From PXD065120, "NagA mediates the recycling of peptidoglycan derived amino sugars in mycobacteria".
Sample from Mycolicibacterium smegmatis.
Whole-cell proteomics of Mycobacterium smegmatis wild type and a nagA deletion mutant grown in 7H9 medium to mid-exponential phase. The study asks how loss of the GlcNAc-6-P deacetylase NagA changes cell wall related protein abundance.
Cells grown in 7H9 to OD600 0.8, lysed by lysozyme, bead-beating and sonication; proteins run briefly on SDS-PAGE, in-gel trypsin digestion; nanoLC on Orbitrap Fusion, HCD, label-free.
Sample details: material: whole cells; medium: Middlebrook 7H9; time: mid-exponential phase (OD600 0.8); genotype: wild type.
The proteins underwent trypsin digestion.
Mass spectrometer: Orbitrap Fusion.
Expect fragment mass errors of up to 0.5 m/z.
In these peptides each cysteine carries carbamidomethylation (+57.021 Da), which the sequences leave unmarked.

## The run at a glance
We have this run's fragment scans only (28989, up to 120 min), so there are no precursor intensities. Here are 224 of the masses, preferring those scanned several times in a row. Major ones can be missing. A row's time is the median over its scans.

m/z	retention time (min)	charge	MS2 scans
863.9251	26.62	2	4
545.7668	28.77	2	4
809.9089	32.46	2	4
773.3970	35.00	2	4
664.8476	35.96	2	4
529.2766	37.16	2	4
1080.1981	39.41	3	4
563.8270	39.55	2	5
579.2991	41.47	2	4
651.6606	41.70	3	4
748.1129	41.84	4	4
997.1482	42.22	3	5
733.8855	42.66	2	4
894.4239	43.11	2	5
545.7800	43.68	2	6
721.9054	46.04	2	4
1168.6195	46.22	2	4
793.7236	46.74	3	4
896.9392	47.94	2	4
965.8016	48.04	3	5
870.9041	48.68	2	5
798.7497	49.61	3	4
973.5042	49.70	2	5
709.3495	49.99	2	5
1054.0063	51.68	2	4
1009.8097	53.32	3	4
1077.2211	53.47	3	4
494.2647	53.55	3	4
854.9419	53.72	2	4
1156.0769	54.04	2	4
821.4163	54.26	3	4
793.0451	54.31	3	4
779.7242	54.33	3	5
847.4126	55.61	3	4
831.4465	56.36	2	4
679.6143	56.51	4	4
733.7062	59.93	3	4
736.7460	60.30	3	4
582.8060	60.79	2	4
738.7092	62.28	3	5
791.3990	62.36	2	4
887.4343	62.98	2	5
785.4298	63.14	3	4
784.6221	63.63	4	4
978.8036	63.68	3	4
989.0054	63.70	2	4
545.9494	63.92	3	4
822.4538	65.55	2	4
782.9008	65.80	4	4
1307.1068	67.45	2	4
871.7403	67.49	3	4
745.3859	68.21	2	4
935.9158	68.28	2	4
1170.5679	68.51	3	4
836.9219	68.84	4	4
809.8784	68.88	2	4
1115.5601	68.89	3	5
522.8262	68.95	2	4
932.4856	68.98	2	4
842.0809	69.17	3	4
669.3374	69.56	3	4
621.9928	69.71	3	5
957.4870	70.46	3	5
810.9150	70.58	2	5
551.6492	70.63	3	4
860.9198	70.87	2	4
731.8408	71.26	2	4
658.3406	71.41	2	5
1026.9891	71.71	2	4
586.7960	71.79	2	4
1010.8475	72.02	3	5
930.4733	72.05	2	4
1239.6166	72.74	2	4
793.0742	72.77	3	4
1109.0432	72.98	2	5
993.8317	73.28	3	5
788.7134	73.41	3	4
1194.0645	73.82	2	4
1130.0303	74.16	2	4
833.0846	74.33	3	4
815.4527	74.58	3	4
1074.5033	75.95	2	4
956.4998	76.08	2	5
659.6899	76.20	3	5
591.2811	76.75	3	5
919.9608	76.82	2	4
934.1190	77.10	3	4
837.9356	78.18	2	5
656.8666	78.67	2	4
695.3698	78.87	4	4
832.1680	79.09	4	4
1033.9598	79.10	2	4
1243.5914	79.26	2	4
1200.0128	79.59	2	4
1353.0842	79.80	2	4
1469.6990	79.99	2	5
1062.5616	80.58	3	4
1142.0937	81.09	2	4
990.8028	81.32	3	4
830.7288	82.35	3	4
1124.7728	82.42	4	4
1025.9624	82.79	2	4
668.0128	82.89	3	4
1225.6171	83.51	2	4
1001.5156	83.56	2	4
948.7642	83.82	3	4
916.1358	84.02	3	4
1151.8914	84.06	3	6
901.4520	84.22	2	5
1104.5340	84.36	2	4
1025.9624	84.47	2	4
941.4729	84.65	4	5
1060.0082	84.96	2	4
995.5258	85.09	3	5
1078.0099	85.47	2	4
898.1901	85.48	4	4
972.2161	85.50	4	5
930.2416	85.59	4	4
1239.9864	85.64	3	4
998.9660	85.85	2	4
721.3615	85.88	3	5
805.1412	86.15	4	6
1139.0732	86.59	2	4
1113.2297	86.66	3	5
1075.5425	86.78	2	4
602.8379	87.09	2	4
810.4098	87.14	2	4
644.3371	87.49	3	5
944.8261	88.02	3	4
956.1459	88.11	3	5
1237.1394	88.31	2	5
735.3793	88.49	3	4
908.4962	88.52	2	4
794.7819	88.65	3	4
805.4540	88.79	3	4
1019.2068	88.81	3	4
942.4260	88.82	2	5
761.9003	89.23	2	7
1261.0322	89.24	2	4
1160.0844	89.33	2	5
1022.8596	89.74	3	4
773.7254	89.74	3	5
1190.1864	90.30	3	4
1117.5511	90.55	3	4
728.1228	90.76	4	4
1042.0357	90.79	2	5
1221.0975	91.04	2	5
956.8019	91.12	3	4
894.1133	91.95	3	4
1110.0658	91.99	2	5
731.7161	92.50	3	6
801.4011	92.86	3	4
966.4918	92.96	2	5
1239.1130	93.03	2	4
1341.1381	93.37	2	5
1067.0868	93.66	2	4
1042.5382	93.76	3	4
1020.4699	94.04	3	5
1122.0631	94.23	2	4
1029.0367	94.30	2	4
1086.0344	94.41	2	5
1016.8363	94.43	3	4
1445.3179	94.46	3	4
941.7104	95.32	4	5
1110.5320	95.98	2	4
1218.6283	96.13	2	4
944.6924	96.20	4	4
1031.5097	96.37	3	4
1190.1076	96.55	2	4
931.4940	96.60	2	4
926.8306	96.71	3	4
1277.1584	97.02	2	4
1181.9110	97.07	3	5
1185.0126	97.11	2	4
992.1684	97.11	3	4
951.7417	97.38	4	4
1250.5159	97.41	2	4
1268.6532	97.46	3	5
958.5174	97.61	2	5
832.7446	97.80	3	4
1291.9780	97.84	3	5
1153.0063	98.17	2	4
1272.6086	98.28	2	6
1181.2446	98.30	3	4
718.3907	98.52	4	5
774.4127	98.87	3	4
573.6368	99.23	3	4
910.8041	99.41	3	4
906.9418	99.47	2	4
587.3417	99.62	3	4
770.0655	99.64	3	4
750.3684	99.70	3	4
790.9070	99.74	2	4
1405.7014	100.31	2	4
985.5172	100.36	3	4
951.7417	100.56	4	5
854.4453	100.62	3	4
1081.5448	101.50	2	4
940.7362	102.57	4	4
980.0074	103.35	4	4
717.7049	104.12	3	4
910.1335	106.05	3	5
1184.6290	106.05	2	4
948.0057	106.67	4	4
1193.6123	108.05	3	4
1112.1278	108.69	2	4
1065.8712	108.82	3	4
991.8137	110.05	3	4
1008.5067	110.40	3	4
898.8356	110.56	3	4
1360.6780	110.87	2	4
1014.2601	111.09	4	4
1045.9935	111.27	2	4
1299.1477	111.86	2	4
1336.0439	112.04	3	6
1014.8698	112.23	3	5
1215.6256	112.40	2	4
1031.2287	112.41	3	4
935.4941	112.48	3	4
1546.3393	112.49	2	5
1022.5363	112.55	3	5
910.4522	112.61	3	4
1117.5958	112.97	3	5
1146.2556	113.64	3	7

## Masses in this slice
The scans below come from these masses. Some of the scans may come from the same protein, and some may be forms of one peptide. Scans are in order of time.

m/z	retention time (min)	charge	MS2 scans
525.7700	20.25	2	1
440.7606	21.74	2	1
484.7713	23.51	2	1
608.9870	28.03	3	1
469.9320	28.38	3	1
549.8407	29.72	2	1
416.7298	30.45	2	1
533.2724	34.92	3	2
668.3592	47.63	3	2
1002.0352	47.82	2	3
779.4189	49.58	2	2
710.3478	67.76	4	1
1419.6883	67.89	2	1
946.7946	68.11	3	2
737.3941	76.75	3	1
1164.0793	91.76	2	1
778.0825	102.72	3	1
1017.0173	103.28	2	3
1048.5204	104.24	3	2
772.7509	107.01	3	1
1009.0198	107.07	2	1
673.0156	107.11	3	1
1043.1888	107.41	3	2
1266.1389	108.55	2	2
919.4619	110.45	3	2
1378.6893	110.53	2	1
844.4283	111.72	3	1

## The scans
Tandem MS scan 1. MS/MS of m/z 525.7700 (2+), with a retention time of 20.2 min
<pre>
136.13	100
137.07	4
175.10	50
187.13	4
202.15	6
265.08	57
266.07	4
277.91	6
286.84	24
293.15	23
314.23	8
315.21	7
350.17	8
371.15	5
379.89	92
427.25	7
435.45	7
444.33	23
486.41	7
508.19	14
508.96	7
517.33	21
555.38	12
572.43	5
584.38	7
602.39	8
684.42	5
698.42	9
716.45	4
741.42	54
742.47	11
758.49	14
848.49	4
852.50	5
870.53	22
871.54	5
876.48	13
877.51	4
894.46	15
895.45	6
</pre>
Ranking: {"YEGEQIRR": "99%"}
Protein: Large ribosomal subunit protein uL6 (rplF, A0QSG4)
Marked peaks:
y1	175.10
a2	265.08
y4++	286.84
b2	293.15
y2-NH3	314.23
b3	350.17
y6++	379.89
y3-NH3	427.25
y3	444.33
y4-NH3	555.38
y4	572.43
y5-NH3	684.42
y6-NH3	741.42
y6-NH3 isotope	742.47
y6	758.49
a7	848.49
y7-NH3	870.53
y7-NH3 isotope	871.54
b7	876.48
b7 isotope	877.51

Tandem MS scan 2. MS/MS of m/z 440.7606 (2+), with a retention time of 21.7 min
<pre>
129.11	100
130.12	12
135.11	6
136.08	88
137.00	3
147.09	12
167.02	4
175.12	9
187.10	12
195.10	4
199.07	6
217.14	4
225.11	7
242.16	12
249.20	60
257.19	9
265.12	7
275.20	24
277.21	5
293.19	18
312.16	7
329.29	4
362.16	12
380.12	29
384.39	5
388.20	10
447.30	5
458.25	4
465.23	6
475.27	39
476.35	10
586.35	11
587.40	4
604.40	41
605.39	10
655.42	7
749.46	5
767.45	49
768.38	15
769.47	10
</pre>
Ranking: {"IYESLKK": "99%"}
Protein: DUF3039 domain-containing protein (MSMEI_2686, I7G9C9)
Marked peaks:
y1-H2O	129.11
immonium Y	136.08
y1	147.09
a2	249.20
y2-H2O	257.19
y2	275.20
b2	277.21
y6++	384.39
b3-H2O or y3	388.20
y4-NH3	458.25
a4	465.23
y4	475.27
y4 isotope	476.35
y5-H2O	586.35
y5	604.40
y5 isotope	605.39
y6-H2O	749.46
y6	767.45
y6 isotope	768.38

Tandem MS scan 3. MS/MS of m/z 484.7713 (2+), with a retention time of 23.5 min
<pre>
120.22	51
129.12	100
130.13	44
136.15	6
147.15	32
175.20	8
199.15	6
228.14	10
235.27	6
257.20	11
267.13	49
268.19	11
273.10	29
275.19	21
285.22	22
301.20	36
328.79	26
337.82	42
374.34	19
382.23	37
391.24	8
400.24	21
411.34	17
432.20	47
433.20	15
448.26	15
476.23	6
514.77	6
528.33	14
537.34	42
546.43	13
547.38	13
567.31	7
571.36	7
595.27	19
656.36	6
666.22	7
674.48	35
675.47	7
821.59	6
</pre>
Ranking: {"FFHYVKK": "99%"}
Protein: DUF3039 domain-containing protein (MSMEI_2686, I7G9C9)
Marked peaks:
y1-H2O	129.12
immonium Y	136.15
y1	147.15
y2-H2O	257.20
a2	267.13
y2	275.19
y5++	337.82
y3	374.34
y6++	411.34
b3	432.20
b3 isotope	433.20
y4	537.34
a4	567.31
b4	595.27
y5-H2O	656.36
y5	674.48
y5 isotope	675.47
y6	821.59

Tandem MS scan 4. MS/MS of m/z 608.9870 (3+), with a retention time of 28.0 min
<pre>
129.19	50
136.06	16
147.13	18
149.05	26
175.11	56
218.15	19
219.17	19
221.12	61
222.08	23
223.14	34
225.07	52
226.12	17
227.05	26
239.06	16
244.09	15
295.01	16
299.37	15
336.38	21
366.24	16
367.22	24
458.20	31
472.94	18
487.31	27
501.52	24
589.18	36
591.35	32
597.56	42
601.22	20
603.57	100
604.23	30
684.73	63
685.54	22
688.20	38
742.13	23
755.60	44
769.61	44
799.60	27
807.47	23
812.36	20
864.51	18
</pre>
Ranking: {"ARDDGRPLHAEVGYIR": "99%"}
Protein: Peroxynitrite isomerase 1 (MSMEG_6574, A0R6J8)
Marked peaks:
immonium Y	136.06
y1	175.11
b6++	336.38
b4	458.20
y8++	472.94
a5	487.31
y12++	684.73
b13++	688.20
y13++	742.13
b14++	769.61
y14++	799.60
y7	807.47

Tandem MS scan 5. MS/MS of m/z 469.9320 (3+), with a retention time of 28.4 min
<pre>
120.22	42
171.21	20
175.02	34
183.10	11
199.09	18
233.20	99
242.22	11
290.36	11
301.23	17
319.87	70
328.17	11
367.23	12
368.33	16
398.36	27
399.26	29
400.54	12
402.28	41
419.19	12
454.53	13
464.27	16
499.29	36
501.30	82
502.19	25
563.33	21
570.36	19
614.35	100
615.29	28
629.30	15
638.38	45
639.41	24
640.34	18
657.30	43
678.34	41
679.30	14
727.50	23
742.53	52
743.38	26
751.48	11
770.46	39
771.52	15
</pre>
Ranking: {"RIENGSLHVNLR": "99%"}
Protein: Thioredoxin-like fold domain-containing protein (MSMEI_1180, I7G3A8)
Marked peaks:
y1	175.02
a2	242.22
y5++	319.87
b3	399.26
y3	402.28
b8++	454.53
precursor-H2O+++	464.27
y4	501.30
y4 isotope	502.19
b5	570.36
y5	638.38
y5 isotope	639.41
b6	657.30
y6	751.48
b7	770.46
b7 isotope	771.52

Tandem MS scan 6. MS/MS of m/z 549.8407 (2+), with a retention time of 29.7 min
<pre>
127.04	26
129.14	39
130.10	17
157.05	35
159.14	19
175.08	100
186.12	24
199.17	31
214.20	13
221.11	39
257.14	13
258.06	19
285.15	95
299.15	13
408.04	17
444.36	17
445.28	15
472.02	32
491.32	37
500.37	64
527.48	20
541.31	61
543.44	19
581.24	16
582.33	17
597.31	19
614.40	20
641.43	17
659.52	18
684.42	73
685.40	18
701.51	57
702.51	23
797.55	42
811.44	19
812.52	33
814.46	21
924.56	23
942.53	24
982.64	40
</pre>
Ranking: {"VGQISAVIRR": "99%"}
Protein: Large ribosomal subunit protein uL6 (rplF, A0QSG4)
Marked peaks:
a2	129.14
b2	157.05
y1	175.08
a3	257.14
b3	285.15
y7++	408.04
y3	444.36
y8++	472.02
y9++	500.37
y4	543.44
y5-NH3	597.31
y5	614.40
y6-NH3	684.42
y6-NH3 isotope	685.40
y6	701.51
y6 isotope	702.51
y7	814.46
b9	924.56
y8	942.53

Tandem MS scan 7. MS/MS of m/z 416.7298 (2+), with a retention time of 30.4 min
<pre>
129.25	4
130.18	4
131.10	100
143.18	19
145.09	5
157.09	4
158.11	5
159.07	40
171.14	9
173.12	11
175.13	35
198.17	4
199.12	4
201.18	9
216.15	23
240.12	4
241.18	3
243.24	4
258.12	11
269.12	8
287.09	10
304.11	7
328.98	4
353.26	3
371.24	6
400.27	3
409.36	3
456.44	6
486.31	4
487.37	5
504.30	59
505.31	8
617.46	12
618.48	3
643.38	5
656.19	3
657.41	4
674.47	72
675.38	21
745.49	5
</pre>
Ranking: {"SAGLSLER": "99%"}
Protein: Adenosine kinase (MSMEG_4270, A0R059)
Marked peaks:
a2	131.10
y1-H2O	157.09
y1-NH3	158.11
b2	159.07
y1	175.13
b3-H2O	198.17
b3	216.15
y2-NH3	287.09
y2	304.11
y3-NH3	400.27
y4-H2O	486.31
y4-NH3	487.37
y4	504.30
y4 isotope	505.31
y5	617.46
y5 isotope	618.48
y6-NH3	657.41
y6	674.47
y6 isotope	675.38
y7	745.49

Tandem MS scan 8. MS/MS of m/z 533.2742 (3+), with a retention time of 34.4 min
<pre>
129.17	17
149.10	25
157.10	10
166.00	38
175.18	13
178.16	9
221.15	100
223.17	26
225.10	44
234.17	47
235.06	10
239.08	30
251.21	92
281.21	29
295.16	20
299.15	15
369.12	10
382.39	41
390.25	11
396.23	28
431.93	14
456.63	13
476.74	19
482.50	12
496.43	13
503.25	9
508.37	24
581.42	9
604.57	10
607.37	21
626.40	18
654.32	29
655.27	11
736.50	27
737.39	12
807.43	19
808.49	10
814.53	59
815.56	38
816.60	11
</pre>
Ranking: {"DDGRPLHAEVGYIR": "90%"}
Protein: Peroxynitrite isomerase 1 (MSMEG_6574, A0R6J8)
Marked peaks:
y1-H2O	157.10
y1	175.18
b7++	396.23
b9++	496.43
y4	508.37
y5	607.37
b6	654.32
b6 isotope	655.27
y6	736.50
y6 isotope	737.39
y7	807.43
y7 isotope	808.49

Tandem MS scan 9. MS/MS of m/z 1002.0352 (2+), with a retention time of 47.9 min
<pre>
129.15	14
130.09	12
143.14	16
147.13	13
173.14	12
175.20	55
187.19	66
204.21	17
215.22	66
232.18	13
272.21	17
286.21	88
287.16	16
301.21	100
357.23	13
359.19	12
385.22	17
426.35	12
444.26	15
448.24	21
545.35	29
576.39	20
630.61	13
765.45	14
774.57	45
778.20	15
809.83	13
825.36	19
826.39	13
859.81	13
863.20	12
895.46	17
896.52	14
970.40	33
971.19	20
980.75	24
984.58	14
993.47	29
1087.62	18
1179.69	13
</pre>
Ranking: {"TIAVTGSIATDHLM(ox)KFPGK": "99%"}
Protein: Adenosine kinase (MSMEG_4270, A0R059)
Marked peaks:
y1-H2O	129.15
y1	147.13
a2	187.19
y2	204.21
b2	215.22
b3	286.21
y3	301.21
a4	357.23
b4	385.22
y4	448.24
y5	576.39
y16++	859.81
y17++	895.46

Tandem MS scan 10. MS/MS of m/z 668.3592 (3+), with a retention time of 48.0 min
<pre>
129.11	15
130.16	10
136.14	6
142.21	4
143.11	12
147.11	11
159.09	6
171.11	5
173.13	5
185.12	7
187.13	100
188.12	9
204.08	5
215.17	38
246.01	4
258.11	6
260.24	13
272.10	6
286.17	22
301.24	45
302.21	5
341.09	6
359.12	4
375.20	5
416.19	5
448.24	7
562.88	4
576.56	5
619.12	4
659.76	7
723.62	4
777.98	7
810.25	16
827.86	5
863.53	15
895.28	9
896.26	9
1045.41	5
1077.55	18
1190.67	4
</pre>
The same neutral mass as scan 9, in a different charge state and at about the same time. The peaks in common include that scan's b2, b3, y1, y2, y3, y4 and y17++.
Ranking: {"TIAVTGSIATDHLM(ox)KFPGK": "99%"}
Protein: Adenosine kinase (MSMEG_4270, A0R059)
Marked peaks:
y1-H2O	129.11
y1	147.11
a2	187.13
y2	204.08
b2	215.17
a3	258.11
b3	286.17
y3	301.24
y4	448.24
y15++	810.25
y17++	895.28

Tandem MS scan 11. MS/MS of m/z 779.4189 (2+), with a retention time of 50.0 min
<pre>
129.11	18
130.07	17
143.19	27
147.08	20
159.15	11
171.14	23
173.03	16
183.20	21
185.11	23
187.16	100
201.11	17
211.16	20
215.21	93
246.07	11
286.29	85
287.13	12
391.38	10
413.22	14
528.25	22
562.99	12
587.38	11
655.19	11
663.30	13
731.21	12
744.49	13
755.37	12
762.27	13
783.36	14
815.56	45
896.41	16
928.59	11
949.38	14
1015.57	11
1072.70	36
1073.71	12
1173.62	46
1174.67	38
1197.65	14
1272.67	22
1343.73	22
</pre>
Relative to scan 10, this peptide measures about 445.23 Da lighter. Recurring here: scan 10's b2, b3 and y1. Shifted by that mass, divided by the ion's charge: that scan's y15++ to 587.38 (y11++ here).
Ranking: {"TIAVTGSIATDHLMK": "99%"}
Protein: Adenosine kinase (MSMEG_4270, A0R059)
Marked peaks:
y1-H2O	129.11
y1	147.08
a2	187.16
b2	215.21
b3	286.29
y3	391.38
y4	528.25
y11++	587.38
y6	744.49
y7	815.56
y8	928.59
y9	1015.57
y10	1072.70
y10 isotope	1073.71
y11	1173.62
y11 isotope	1174.67
y12	1272.67
y13	1343.73

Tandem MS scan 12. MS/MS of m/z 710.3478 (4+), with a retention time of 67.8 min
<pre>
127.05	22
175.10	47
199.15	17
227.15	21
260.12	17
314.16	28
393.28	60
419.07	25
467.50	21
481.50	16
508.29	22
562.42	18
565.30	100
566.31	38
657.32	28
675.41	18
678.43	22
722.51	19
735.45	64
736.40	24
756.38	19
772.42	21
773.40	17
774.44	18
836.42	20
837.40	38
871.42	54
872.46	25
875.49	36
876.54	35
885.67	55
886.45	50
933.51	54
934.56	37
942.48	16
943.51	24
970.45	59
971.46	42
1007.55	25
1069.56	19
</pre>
Ranking: {"DGTFVHVDVVPETHKEDPTGIGDAFR": "99%"}
Protein: Adenosine kinase (MSMEG_4270, A0R059)
Marked peaks:
y1	175.10
y3	393.28
y9++	467.50
y4	508.29
y5	565.30
y5 isotope	566.31
b6	657.32
y6	678.43
y7	735.45
y7 isotope	736.40
b7	756.38
y14++	772.42
y8	836.42
b8	871.42
b8 isotope	872.46
y16++	885.67
y9	933.51
y9 isotope	934.56
a9	942.48
b9	970.45
b9 isotope	971.46
b10	1069.56

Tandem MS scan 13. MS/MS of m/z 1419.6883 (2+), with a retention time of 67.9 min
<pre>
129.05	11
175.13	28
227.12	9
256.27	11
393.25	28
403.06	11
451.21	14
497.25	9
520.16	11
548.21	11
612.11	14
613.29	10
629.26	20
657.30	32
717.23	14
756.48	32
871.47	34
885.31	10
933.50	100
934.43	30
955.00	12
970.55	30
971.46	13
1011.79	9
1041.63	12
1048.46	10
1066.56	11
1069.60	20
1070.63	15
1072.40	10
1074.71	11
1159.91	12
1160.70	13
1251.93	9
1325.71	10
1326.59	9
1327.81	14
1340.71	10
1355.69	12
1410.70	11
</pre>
The same neutral mass as scan 12, at another charge and at about the same time. Recurring here: scan 12's b6, b7, b8, b9, b10, y1, y3 and y9.
Ranking: {"DGTFVHVDVVPETHKEDPTGIGDAFR": "90%"}
Protein: Adenosine kinase (MSMEG_4270, A0R059)
Marked peaks:
y1	175.13
y3	393.25
b4-H2O	403.06
b5	520.16
y5-NH3	548.21
a6	629.26
b6	657.30
b7	756.48
b8	871.47
y9	933.50
y9 isotope	934.43
b9	970.55
b9 isotope	971.46
a10	1041.63
y10	1048.46
b10	1069.60
b10 isotope	1070.63
precursor-H2O++	1410.70

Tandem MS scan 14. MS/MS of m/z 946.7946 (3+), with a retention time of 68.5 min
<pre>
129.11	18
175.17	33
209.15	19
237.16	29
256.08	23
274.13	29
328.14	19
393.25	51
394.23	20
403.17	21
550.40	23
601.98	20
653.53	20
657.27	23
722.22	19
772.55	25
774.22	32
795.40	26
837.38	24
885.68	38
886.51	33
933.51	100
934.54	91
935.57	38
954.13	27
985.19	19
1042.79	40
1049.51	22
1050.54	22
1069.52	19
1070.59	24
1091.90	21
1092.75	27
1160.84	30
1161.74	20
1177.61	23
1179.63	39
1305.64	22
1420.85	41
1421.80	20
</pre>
Same neutral mass as scan 13, in a different charge state. The peaks in common include scan 13's b6, b10, y1, y3 and y9.
Ranking: {"DGTFVHVDVVPETHKEDPTGIGDAFR": "90%"}
Protein: Adenosine kinase (MSMEG_4270, A0R059)
Marked peaks:
y1	175.17
b3-H2O	256.08
b3	274.13
y3	393.25
b4-H2O	403.17
y12++	653.53
b6	657.27
y13++ or y20-H2O+++	722.22
y14++	772.55
y15++	837.38
y16++	885.68
y9	933.51
b10	1069.52
y20++	1091.90
y11	1177.61
y12	1305.64

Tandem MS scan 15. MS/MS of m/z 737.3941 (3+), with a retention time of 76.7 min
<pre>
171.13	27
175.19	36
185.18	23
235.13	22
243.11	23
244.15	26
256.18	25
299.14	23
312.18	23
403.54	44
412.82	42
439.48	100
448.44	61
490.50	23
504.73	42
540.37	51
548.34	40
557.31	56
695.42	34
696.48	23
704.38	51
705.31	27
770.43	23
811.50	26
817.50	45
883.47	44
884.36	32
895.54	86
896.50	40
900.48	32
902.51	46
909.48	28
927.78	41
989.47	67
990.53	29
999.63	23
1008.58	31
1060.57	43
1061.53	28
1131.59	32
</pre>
Ranking: {"VRPEQLTALAAAGDLFGTSHR": "99%"}
Protein: Phosphoserine aminotransferase (serC, A0R429)
Marked peaks:
y1	175.19
b2	256.18
y2	312.18
b7++	412.82
b8++	448.44
b9++	504.73
b10++	540.37
y5	557.31
y6	704.38
y6 isotope	705.31
y7	817.50
b8	895.54
b8 isotope	896.50
y9	989.47
y9 isotope	990.53
b9	1008.58
y10	1060.57
y10 isotope	1061.53
y11	1131.59

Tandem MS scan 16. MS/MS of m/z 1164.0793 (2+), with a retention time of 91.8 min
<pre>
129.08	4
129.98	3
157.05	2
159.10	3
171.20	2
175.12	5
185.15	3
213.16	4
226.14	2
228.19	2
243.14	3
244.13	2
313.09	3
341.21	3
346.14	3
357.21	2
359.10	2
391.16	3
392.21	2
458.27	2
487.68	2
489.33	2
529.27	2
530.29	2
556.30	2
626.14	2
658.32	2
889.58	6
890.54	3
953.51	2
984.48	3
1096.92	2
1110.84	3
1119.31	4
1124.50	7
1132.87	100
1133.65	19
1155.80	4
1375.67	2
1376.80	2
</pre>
Ranking: {"KGLPWPLIARWCAECGEAGR": "30%", "VALAAAGWDTEVQRFPNPNDR": "10%"}
More than one sequence is compatible with the scan.
Protein: Uncharacterized protein (MSMEI_1821, I7FHK6), if the peptide is right
Marked peaks (first sequence):
y1-H2O	157.05
immonium W	159.10
y1	175.12
y5	489.33
b10	1132.87

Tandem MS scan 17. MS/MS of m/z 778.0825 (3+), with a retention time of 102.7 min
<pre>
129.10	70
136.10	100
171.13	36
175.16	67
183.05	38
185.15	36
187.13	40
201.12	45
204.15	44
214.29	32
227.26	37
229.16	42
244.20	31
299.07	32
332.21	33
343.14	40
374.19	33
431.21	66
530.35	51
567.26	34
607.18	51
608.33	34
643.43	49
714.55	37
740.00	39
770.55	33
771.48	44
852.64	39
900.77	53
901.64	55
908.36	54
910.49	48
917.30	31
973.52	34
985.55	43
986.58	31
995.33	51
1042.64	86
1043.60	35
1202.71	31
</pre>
Ranking: {"GGVAGNM(ox)AYAIGVLGGDVALVGAVGK": "90%"}
Protein: Adenosine kinase (MSMEG_4270, A0R059)
Marked peaks:
y1-H2O	129.10
immonium Y	136.10
y2	204.15
y4	374.19
y5	431.21
y6	530.35
y7	643.43
y8	714.55
b10	908.36
y11	985.55
y11 isotope	986.58
y12	1042.64
y12 isotope	1043.60

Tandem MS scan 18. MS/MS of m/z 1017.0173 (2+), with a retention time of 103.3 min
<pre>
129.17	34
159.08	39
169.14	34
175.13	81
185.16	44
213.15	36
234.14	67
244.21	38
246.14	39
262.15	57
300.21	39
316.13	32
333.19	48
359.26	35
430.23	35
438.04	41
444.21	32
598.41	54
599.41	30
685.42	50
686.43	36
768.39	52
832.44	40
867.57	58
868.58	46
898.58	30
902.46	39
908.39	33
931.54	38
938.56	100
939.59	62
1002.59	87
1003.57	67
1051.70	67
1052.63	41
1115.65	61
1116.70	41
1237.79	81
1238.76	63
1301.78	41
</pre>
Ranking: {"NFAGDGGLWLAVM(ox)SPAALAR": "99%"}
Protein: Phosphoserine aminotransferase (serC, A0R429)
Marked peaks:
immonium W	159.08
y1	175.13
a2	234.14
b2-H2O	244.21
y2	246.14
b2	262.15
b3-NH3	316.13
b3	333.19
y3	359.26
y4	430.23
y6	598.41
y7	685.42
y8	832.44
y9	931.54
y10	1002.59
y10 isotope	1003.57
y11	1115.65
y11 isotope	1116.70
y12	1301.78

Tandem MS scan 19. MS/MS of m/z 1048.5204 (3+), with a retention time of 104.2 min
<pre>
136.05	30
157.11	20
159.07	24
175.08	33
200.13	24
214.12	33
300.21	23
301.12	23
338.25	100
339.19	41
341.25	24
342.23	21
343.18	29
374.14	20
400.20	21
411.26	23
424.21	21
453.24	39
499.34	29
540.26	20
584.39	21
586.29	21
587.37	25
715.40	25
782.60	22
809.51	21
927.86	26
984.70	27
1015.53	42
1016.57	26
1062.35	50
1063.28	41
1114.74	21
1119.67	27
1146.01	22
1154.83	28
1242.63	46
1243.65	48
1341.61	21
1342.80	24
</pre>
Relative to scan 17, this peptide measures about 811.31 Da heavier. Shifted by that mass: that scan's y2 to 1015.53 (y8 here), y5 to 1242.63 (y11 here), y6 to 1341.61 (y12 here).
Ranking: {"GGVAGNM(ox)AYAIGVLGGDVALVGAVGKDFDDYR": "90%"}
Protein: Adenosine kinase (MSMEG_4270, A0R059)
Marked peaks:
immonium Y	136.05
y1-H2O	157.11
y1	175.08
b3	214.12
y2	338.25
y3	453.24
b7-NH3	586.29
y5	715.40
y18++	927.86
y8	1015.53
y8 isotope	1016.57
y21++	1062.35
y9	1114.74
y11	1242.63
y12	1341.61

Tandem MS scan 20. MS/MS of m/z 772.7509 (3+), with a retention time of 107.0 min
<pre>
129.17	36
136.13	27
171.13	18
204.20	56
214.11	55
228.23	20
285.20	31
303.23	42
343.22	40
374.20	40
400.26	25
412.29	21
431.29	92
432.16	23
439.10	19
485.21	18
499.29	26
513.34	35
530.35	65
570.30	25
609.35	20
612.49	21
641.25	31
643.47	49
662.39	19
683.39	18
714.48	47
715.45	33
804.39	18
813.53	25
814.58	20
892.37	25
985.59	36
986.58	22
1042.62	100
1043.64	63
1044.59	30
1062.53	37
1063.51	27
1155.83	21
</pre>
Against scan 17, the neutral mass is about 15.99 Da lighter. Recurring here: scan 17's y2, y4, y5, y6, y7, y8, y11 and y12. Moved by the same mass: scan 17's b10 to 892.37.
Ranking: {"GGVAGNMAYAIGVLGGDVALVGAVGK": "99%"}
Protein: Adenosine kinase (MSMEG_4270, A0R059)
Marked peaks:
y1-H2O	129.17
immonium Y	136.13
y2	204.20
b3	214.11
b4	285.20
y3	303.23
y4	374.20
y5	431.29
y5 isotope	432.16
y6-NH3	513.34
y6	530.35
b7-NH3	570.30
b8-NH3	641.25
y7	643.47
y8	714.48
b9-NH3	804.39
y9	813.53
b10	892.37
y11	985.59
y11 isotope	986.58
y12	1042.62
y12 isotope	1043.64
b12	1062.53
b12 isotope	1063.51
y13	1155.83

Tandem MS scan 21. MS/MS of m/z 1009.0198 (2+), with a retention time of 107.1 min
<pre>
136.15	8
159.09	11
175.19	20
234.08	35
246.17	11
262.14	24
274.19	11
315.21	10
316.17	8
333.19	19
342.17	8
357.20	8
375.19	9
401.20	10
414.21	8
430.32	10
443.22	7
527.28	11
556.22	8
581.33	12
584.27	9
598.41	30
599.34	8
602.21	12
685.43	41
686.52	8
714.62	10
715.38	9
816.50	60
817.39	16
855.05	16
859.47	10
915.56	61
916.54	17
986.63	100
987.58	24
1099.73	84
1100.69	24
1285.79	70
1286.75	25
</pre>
Against scan 18, the neutral mass is about 15.99 Da lighter. The peaks in common include scan 18's b2, b3, y1, y2, y4, y6 and y7. Shifted by that mass: that scan's y8 to 816.50, y9 to 915.56, y10 to 986.63, y11 to 1099.73, y12 to 1285.79.
Ranking: {"NFAGDGGLWLAVMSPAALAR": "99%"}
Protein: Phosphoserine aminotransferase (serC, A0R429)
Marked peaks:
immonium W	159.09
y1	175.19
a2	234.08
y2	246.17
b2	262.14
b3-H2O	315.21
b3	333.19
y3-NH3	342.17
y4	430.32
y6-NH3	581.33
y6	598.41
y6 isotope	599.34
b7-NH3	602.21
y7	685.43
y7 isotope	686.52
y8	816.50
y8 isotope	817.39
y9	915.56
y9 isotope	916.54
y10	986.63
y10 isotope	987.58
y11	1099.73
y11 isotope	1100.69
y12	1285.79
y12 isotope	1286.75

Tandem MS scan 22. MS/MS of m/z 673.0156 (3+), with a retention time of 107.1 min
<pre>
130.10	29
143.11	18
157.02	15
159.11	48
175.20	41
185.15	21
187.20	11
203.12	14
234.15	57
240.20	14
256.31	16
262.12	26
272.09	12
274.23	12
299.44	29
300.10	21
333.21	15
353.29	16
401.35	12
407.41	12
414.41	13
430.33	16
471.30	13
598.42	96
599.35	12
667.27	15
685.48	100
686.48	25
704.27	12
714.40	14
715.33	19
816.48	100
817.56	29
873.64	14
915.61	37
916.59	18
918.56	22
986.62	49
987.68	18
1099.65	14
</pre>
The same neutral mass as scan 21, in a different charge state and at about the same time. The peaks in common include scan 21's y1, y4, y6, y7, y8, y9, y10 and y11.
Ranking: {"NFAGDGGLWLAVMSPAALAR": "99%"}
Protein: Phosphoserine aminotransferase (serC, A0R429)
Marked peaks:
immonium W	159.11
y1	175.20
a2	234.15
b2	262.12
b3	333.21
y4	430.33
y6	598.42
y6 isotope	599.35
y7	685.48
y7 isotope	686.48
b8-H2O	714.40
b8-NH3	715.33
y8	816.48
y8 isotope	817.56
y9	915.61
y9 isotope	916.59
b9	918.56
y10	986.62
y10 isotope	987.68
y11	1099.65

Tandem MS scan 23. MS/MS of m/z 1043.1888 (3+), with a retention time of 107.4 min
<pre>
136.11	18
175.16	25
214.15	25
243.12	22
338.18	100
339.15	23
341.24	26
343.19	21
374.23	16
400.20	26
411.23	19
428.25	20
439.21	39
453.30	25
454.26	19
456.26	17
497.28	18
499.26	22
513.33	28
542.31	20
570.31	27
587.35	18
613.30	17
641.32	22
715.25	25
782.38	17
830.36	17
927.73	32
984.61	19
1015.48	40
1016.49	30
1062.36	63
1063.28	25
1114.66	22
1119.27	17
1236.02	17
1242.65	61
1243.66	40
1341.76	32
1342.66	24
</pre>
Relative to scan 19, this peptide measures about 15.99 Da lighter. The peaks in common include scan 19's y3, y5, y8, y9, y11, y12, y18++ and y21++.
Ranking: {"GGVAGNMAYAIGVLGGDVALVGAVGKDFDDYR": "90%"}
Protein: Adenosine kinase (MSMEG_4270, A0R059)
Marked peaks:
immonium Y	136.11
y1	175.16
b3	214.15
y2	338.18
b9++	411.23
a6	428.25
b6-NH3	439.21
y3	453.30
b6	456.26
b7-NH3	570.31
b7	587.35
b8-NH3	641.32
y5	715.25
y6	830.36
y18++	927.73
y8	1015.48
y8 isotope	1016.49
y21++	1062.36
y9	1114.66
y24++	1236.02
y11	1242.65
y11 isotope	1243.66
y12	1341.76
y12 isotope	1342.66

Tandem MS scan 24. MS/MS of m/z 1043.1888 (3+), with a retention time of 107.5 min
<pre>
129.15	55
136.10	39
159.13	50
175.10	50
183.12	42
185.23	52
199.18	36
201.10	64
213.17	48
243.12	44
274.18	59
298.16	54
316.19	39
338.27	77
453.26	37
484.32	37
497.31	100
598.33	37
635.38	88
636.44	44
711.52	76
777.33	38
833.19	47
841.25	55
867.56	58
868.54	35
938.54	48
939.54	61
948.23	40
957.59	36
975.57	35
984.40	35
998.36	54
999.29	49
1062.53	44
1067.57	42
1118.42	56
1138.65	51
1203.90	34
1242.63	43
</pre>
Same precursor as scan 23 and at about the same time. The peaks in common include scan 23's y1, y2, y3 and y11.
Ranking: {"GGVAGNMAYAIGVLGGDVALVGAVGKDFDDYR": "60%"}
Protein: Adenosine kinase (MSMEG_4270, A0R059), if the peptide is right
Marked peaks:
immonium Y	136.10
y1	175.10
y2	338.27
y3	453.26
y19++	984.40
b12 or y21++	1062.53
y22++	1118.42
y11	1242.63

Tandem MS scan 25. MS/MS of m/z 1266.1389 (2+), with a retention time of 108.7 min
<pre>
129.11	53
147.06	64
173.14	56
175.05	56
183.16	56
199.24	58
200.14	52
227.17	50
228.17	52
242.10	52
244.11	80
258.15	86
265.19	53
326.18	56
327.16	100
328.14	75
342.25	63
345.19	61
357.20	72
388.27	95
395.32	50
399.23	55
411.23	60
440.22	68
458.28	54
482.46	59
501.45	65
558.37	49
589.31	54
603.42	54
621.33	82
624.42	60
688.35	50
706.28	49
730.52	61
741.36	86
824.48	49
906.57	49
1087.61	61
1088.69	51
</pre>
Ranking: {"LIDGATYLFTNDYEWDLLLQK": "90%"}
Protein: Adenosine kinase (MSMEG_4270, A0R059)
Marked peaks:
y1-H2O	129.11
y1	147.06
a2	199.24
b2	227.17
b3	342.25
y3	388.27
b4	399.23
y4	501.45

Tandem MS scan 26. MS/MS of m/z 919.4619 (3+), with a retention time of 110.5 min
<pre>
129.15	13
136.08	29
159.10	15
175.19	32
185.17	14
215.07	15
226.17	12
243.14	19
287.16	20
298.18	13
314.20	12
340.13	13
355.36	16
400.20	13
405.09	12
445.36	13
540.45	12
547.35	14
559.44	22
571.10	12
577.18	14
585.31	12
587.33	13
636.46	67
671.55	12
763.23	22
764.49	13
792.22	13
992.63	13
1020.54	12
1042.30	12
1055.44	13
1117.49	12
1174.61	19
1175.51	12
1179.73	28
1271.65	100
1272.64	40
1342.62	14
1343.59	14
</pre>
Ranking: {"SAQLASMVATLVLEAPGPQEWTWDR": "90%"}
Protein: Adenosine kinase (MSMEG_4270, A0R059)
Marked peaks:
y1	175.19
b3	287.16
b4	400.20
y8++	559.44
y4	577.18
y10++	636.46
y5	763.23
b16++	792.22
y7	1020.54
y8	1117.49
y9	1174.61
y9 isotope	1175.51
y10	1271.65
y10 isotope	1272.64
y11	1342.62
y11 isotope	1343.59

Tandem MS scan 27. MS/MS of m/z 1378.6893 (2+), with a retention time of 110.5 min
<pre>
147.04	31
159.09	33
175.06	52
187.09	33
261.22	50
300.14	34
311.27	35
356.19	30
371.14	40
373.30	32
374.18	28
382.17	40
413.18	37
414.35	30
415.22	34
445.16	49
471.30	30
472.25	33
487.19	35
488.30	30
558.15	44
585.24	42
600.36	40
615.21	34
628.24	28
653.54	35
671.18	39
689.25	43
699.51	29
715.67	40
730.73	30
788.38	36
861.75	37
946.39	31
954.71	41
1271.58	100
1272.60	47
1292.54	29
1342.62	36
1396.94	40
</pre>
The same neutral mass as scan 26, at another charge and at about the same time. The peaks in common include scan 26's y1, y10 and y11.
Ranking: {"SAQLASMVATLVLEAPGPQEWTWDR": "90%"}
Protein: Adenosine kinase (MSMEG_4270, A0R059)
Marked peaks:
y1	175.06
b4-H2O	382.17
b5	471.30
b6	558.15
b7	689.25
b8	788.38
y10	1271.58
y10 isotope	1272.60
y11	1342.62

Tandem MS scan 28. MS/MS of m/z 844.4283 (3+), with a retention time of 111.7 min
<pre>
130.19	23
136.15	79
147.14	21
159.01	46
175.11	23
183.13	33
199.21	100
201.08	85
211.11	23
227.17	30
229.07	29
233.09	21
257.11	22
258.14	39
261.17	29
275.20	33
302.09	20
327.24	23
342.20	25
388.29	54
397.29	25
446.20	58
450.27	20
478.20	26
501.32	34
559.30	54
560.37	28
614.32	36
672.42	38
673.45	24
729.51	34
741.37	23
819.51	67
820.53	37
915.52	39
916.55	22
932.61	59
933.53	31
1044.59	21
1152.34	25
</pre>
Same neutral mass as scan 25, at another charge, but 3 min later. Shared peaks include scan 25's b2, b3, y1, y3 and y4.
Ranking: {"LIDGATYLFTNDYEWDLLLQK": "99%"}
Protein: Adenosine kinase (MSMEG_4270, A0R059)
Marked peaks:
immonium Y	136.15
y1	147.14
immonium W	159.01
a2	199.21
b2	227.17
y2-H2O	257.11
y2-NH3	258.14
y2	275.20
b3	342.20
y3	388.29
y4	501.32
y5	614.32
y6	729.51
y7	915.52
y7 isotope	916.55
y8	1044.59

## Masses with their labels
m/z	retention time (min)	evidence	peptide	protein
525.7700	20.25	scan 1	YEGEQIRR	rplF
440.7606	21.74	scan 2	IYESLKK	DUF3039 domain-containing protein (I7G9C9)
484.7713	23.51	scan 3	FFHYVKK	DUF3039 domain-containing protein (I7G9C9)
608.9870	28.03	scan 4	ARDDGRPLHAEVGYIR	MSMEG_6574
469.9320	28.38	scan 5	RIENGSLHVNLR	Thioredoxin-like fold domain-containing protein (I7G3A8)
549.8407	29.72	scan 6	VGQISAVIRR	rplF
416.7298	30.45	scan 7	SAGLSLER	Adenosine kinase (A0R059)
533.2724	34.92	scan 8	DDGRPLHAEVGYIR	MSMEG_6574
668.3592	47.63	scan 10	TIAVTGSIATDHLM(ox)KFPGK	Adenosine kinase (A0R059)
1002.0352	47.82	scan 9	TIAVTGSIATDHLM(ox)KFPGK	Adenosine kinase (A0R059)
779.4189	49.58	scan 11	TIAVTGSIATDHLMK	Adenosine kinase (A0R059)
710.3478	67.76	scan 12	DGTFVHVDVVPETHKEDPTGIGDAFR	Adenosine kinase (A0R059)
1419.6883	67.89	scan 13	DGTFVHVDVVPETHKEDPTGIGDAFR	Adenosine kinase (A0R059)
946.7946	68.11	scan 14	DGTFVHVDVVPETHKEDPTGIGDAFR	Adenosine kinase (A0R059)
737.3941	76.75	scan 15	VRPEQLTALAAAGDLFGTSHR	serC
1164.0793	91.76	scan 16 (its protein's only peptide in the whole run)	KGLPWPLIARWCAECGEAGR (only a guess)	Uncharacterized protein (I7FHK6), if the peptide is right (rests on one peptide)
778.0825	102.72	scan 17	GGVAGNM(ox)AYAIGVLGGDVALVGAVGK	Adenosine kinase (A0R059)
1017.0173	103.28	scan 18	NFAGDGGLWLAVM(ox)SPAALAR	serC
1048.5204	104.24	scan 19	GGVAGNM(ox)AYAIGVLGGDVALVGAVGKDFDDYR	Adenosine kinase (A0R059)
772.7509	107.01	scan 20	GGVAGNMAYAIGVLGGDVALVGAVGK	Adenosine kinase (A0R059)
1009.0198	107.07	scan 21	NFAGDGGLWLAVMSPAALAR	serC
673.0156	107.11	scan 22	NFAGDGGLWLAVMSPAALAR	serC
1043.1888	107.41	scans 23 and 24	GGVAGNMAYAIGVLGGDVALVGAVGKDFDDYR	Adenosine kinase (A0R059)
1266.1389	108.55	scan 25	LIDGATYLFTNDYEWDLLLQK	Adenosine kinase (A0R059)
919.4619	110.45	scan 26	SAQLASMVATLVLEAPGPQEWTWDR	Adenosine kinase (A0R059)
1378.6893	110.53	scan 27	SAQLASMVATLVLEAPGPQEWTWDR	Adenosine kinase (A0R059)
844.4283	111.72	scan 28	LIDGATYLFTNDYEWDLLLQK	Adenosine kinase (A0R059)

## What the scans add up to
- Scans 1 and 6: 2 peptides of Large ribosomal subunit protein uL6 (rplF, A0QSG4). These scans cover residues 142-151 and 165-172 of its 179 residues.
- Scans 2 and 3: 2 peptides of DUF3039 domain-containing protein (MSMEI_2686, I7G9C9). These scans cover residues 28-34 and 74-80 of its 80 residues.
- Scans 4 and 8: 2 peptides of Peroxynitrite isomerase 1 (MSMEG_6574, A0R6J8). These scans cover residues 56-71 of its 161 residues.
- Scans 7, 9, 10, 11, 12, 13, 14, 17, 19, 20, 23, 25, 26, 27 and 28: 8 peptides of Adenosine kinase (MSMEG_4270, A0R059). These scans cover residues 2-20, 47-78, 185-205, 235-260 and 268-300 of its 325 residues. Scan 24 may belong here too.
- Scans 15, 18, 21 and 22: 2 peptides of Phosphoserine aminotransferase (serC, A0R429). These scans cover residues 24-44 and 195-214 of its 370 residues.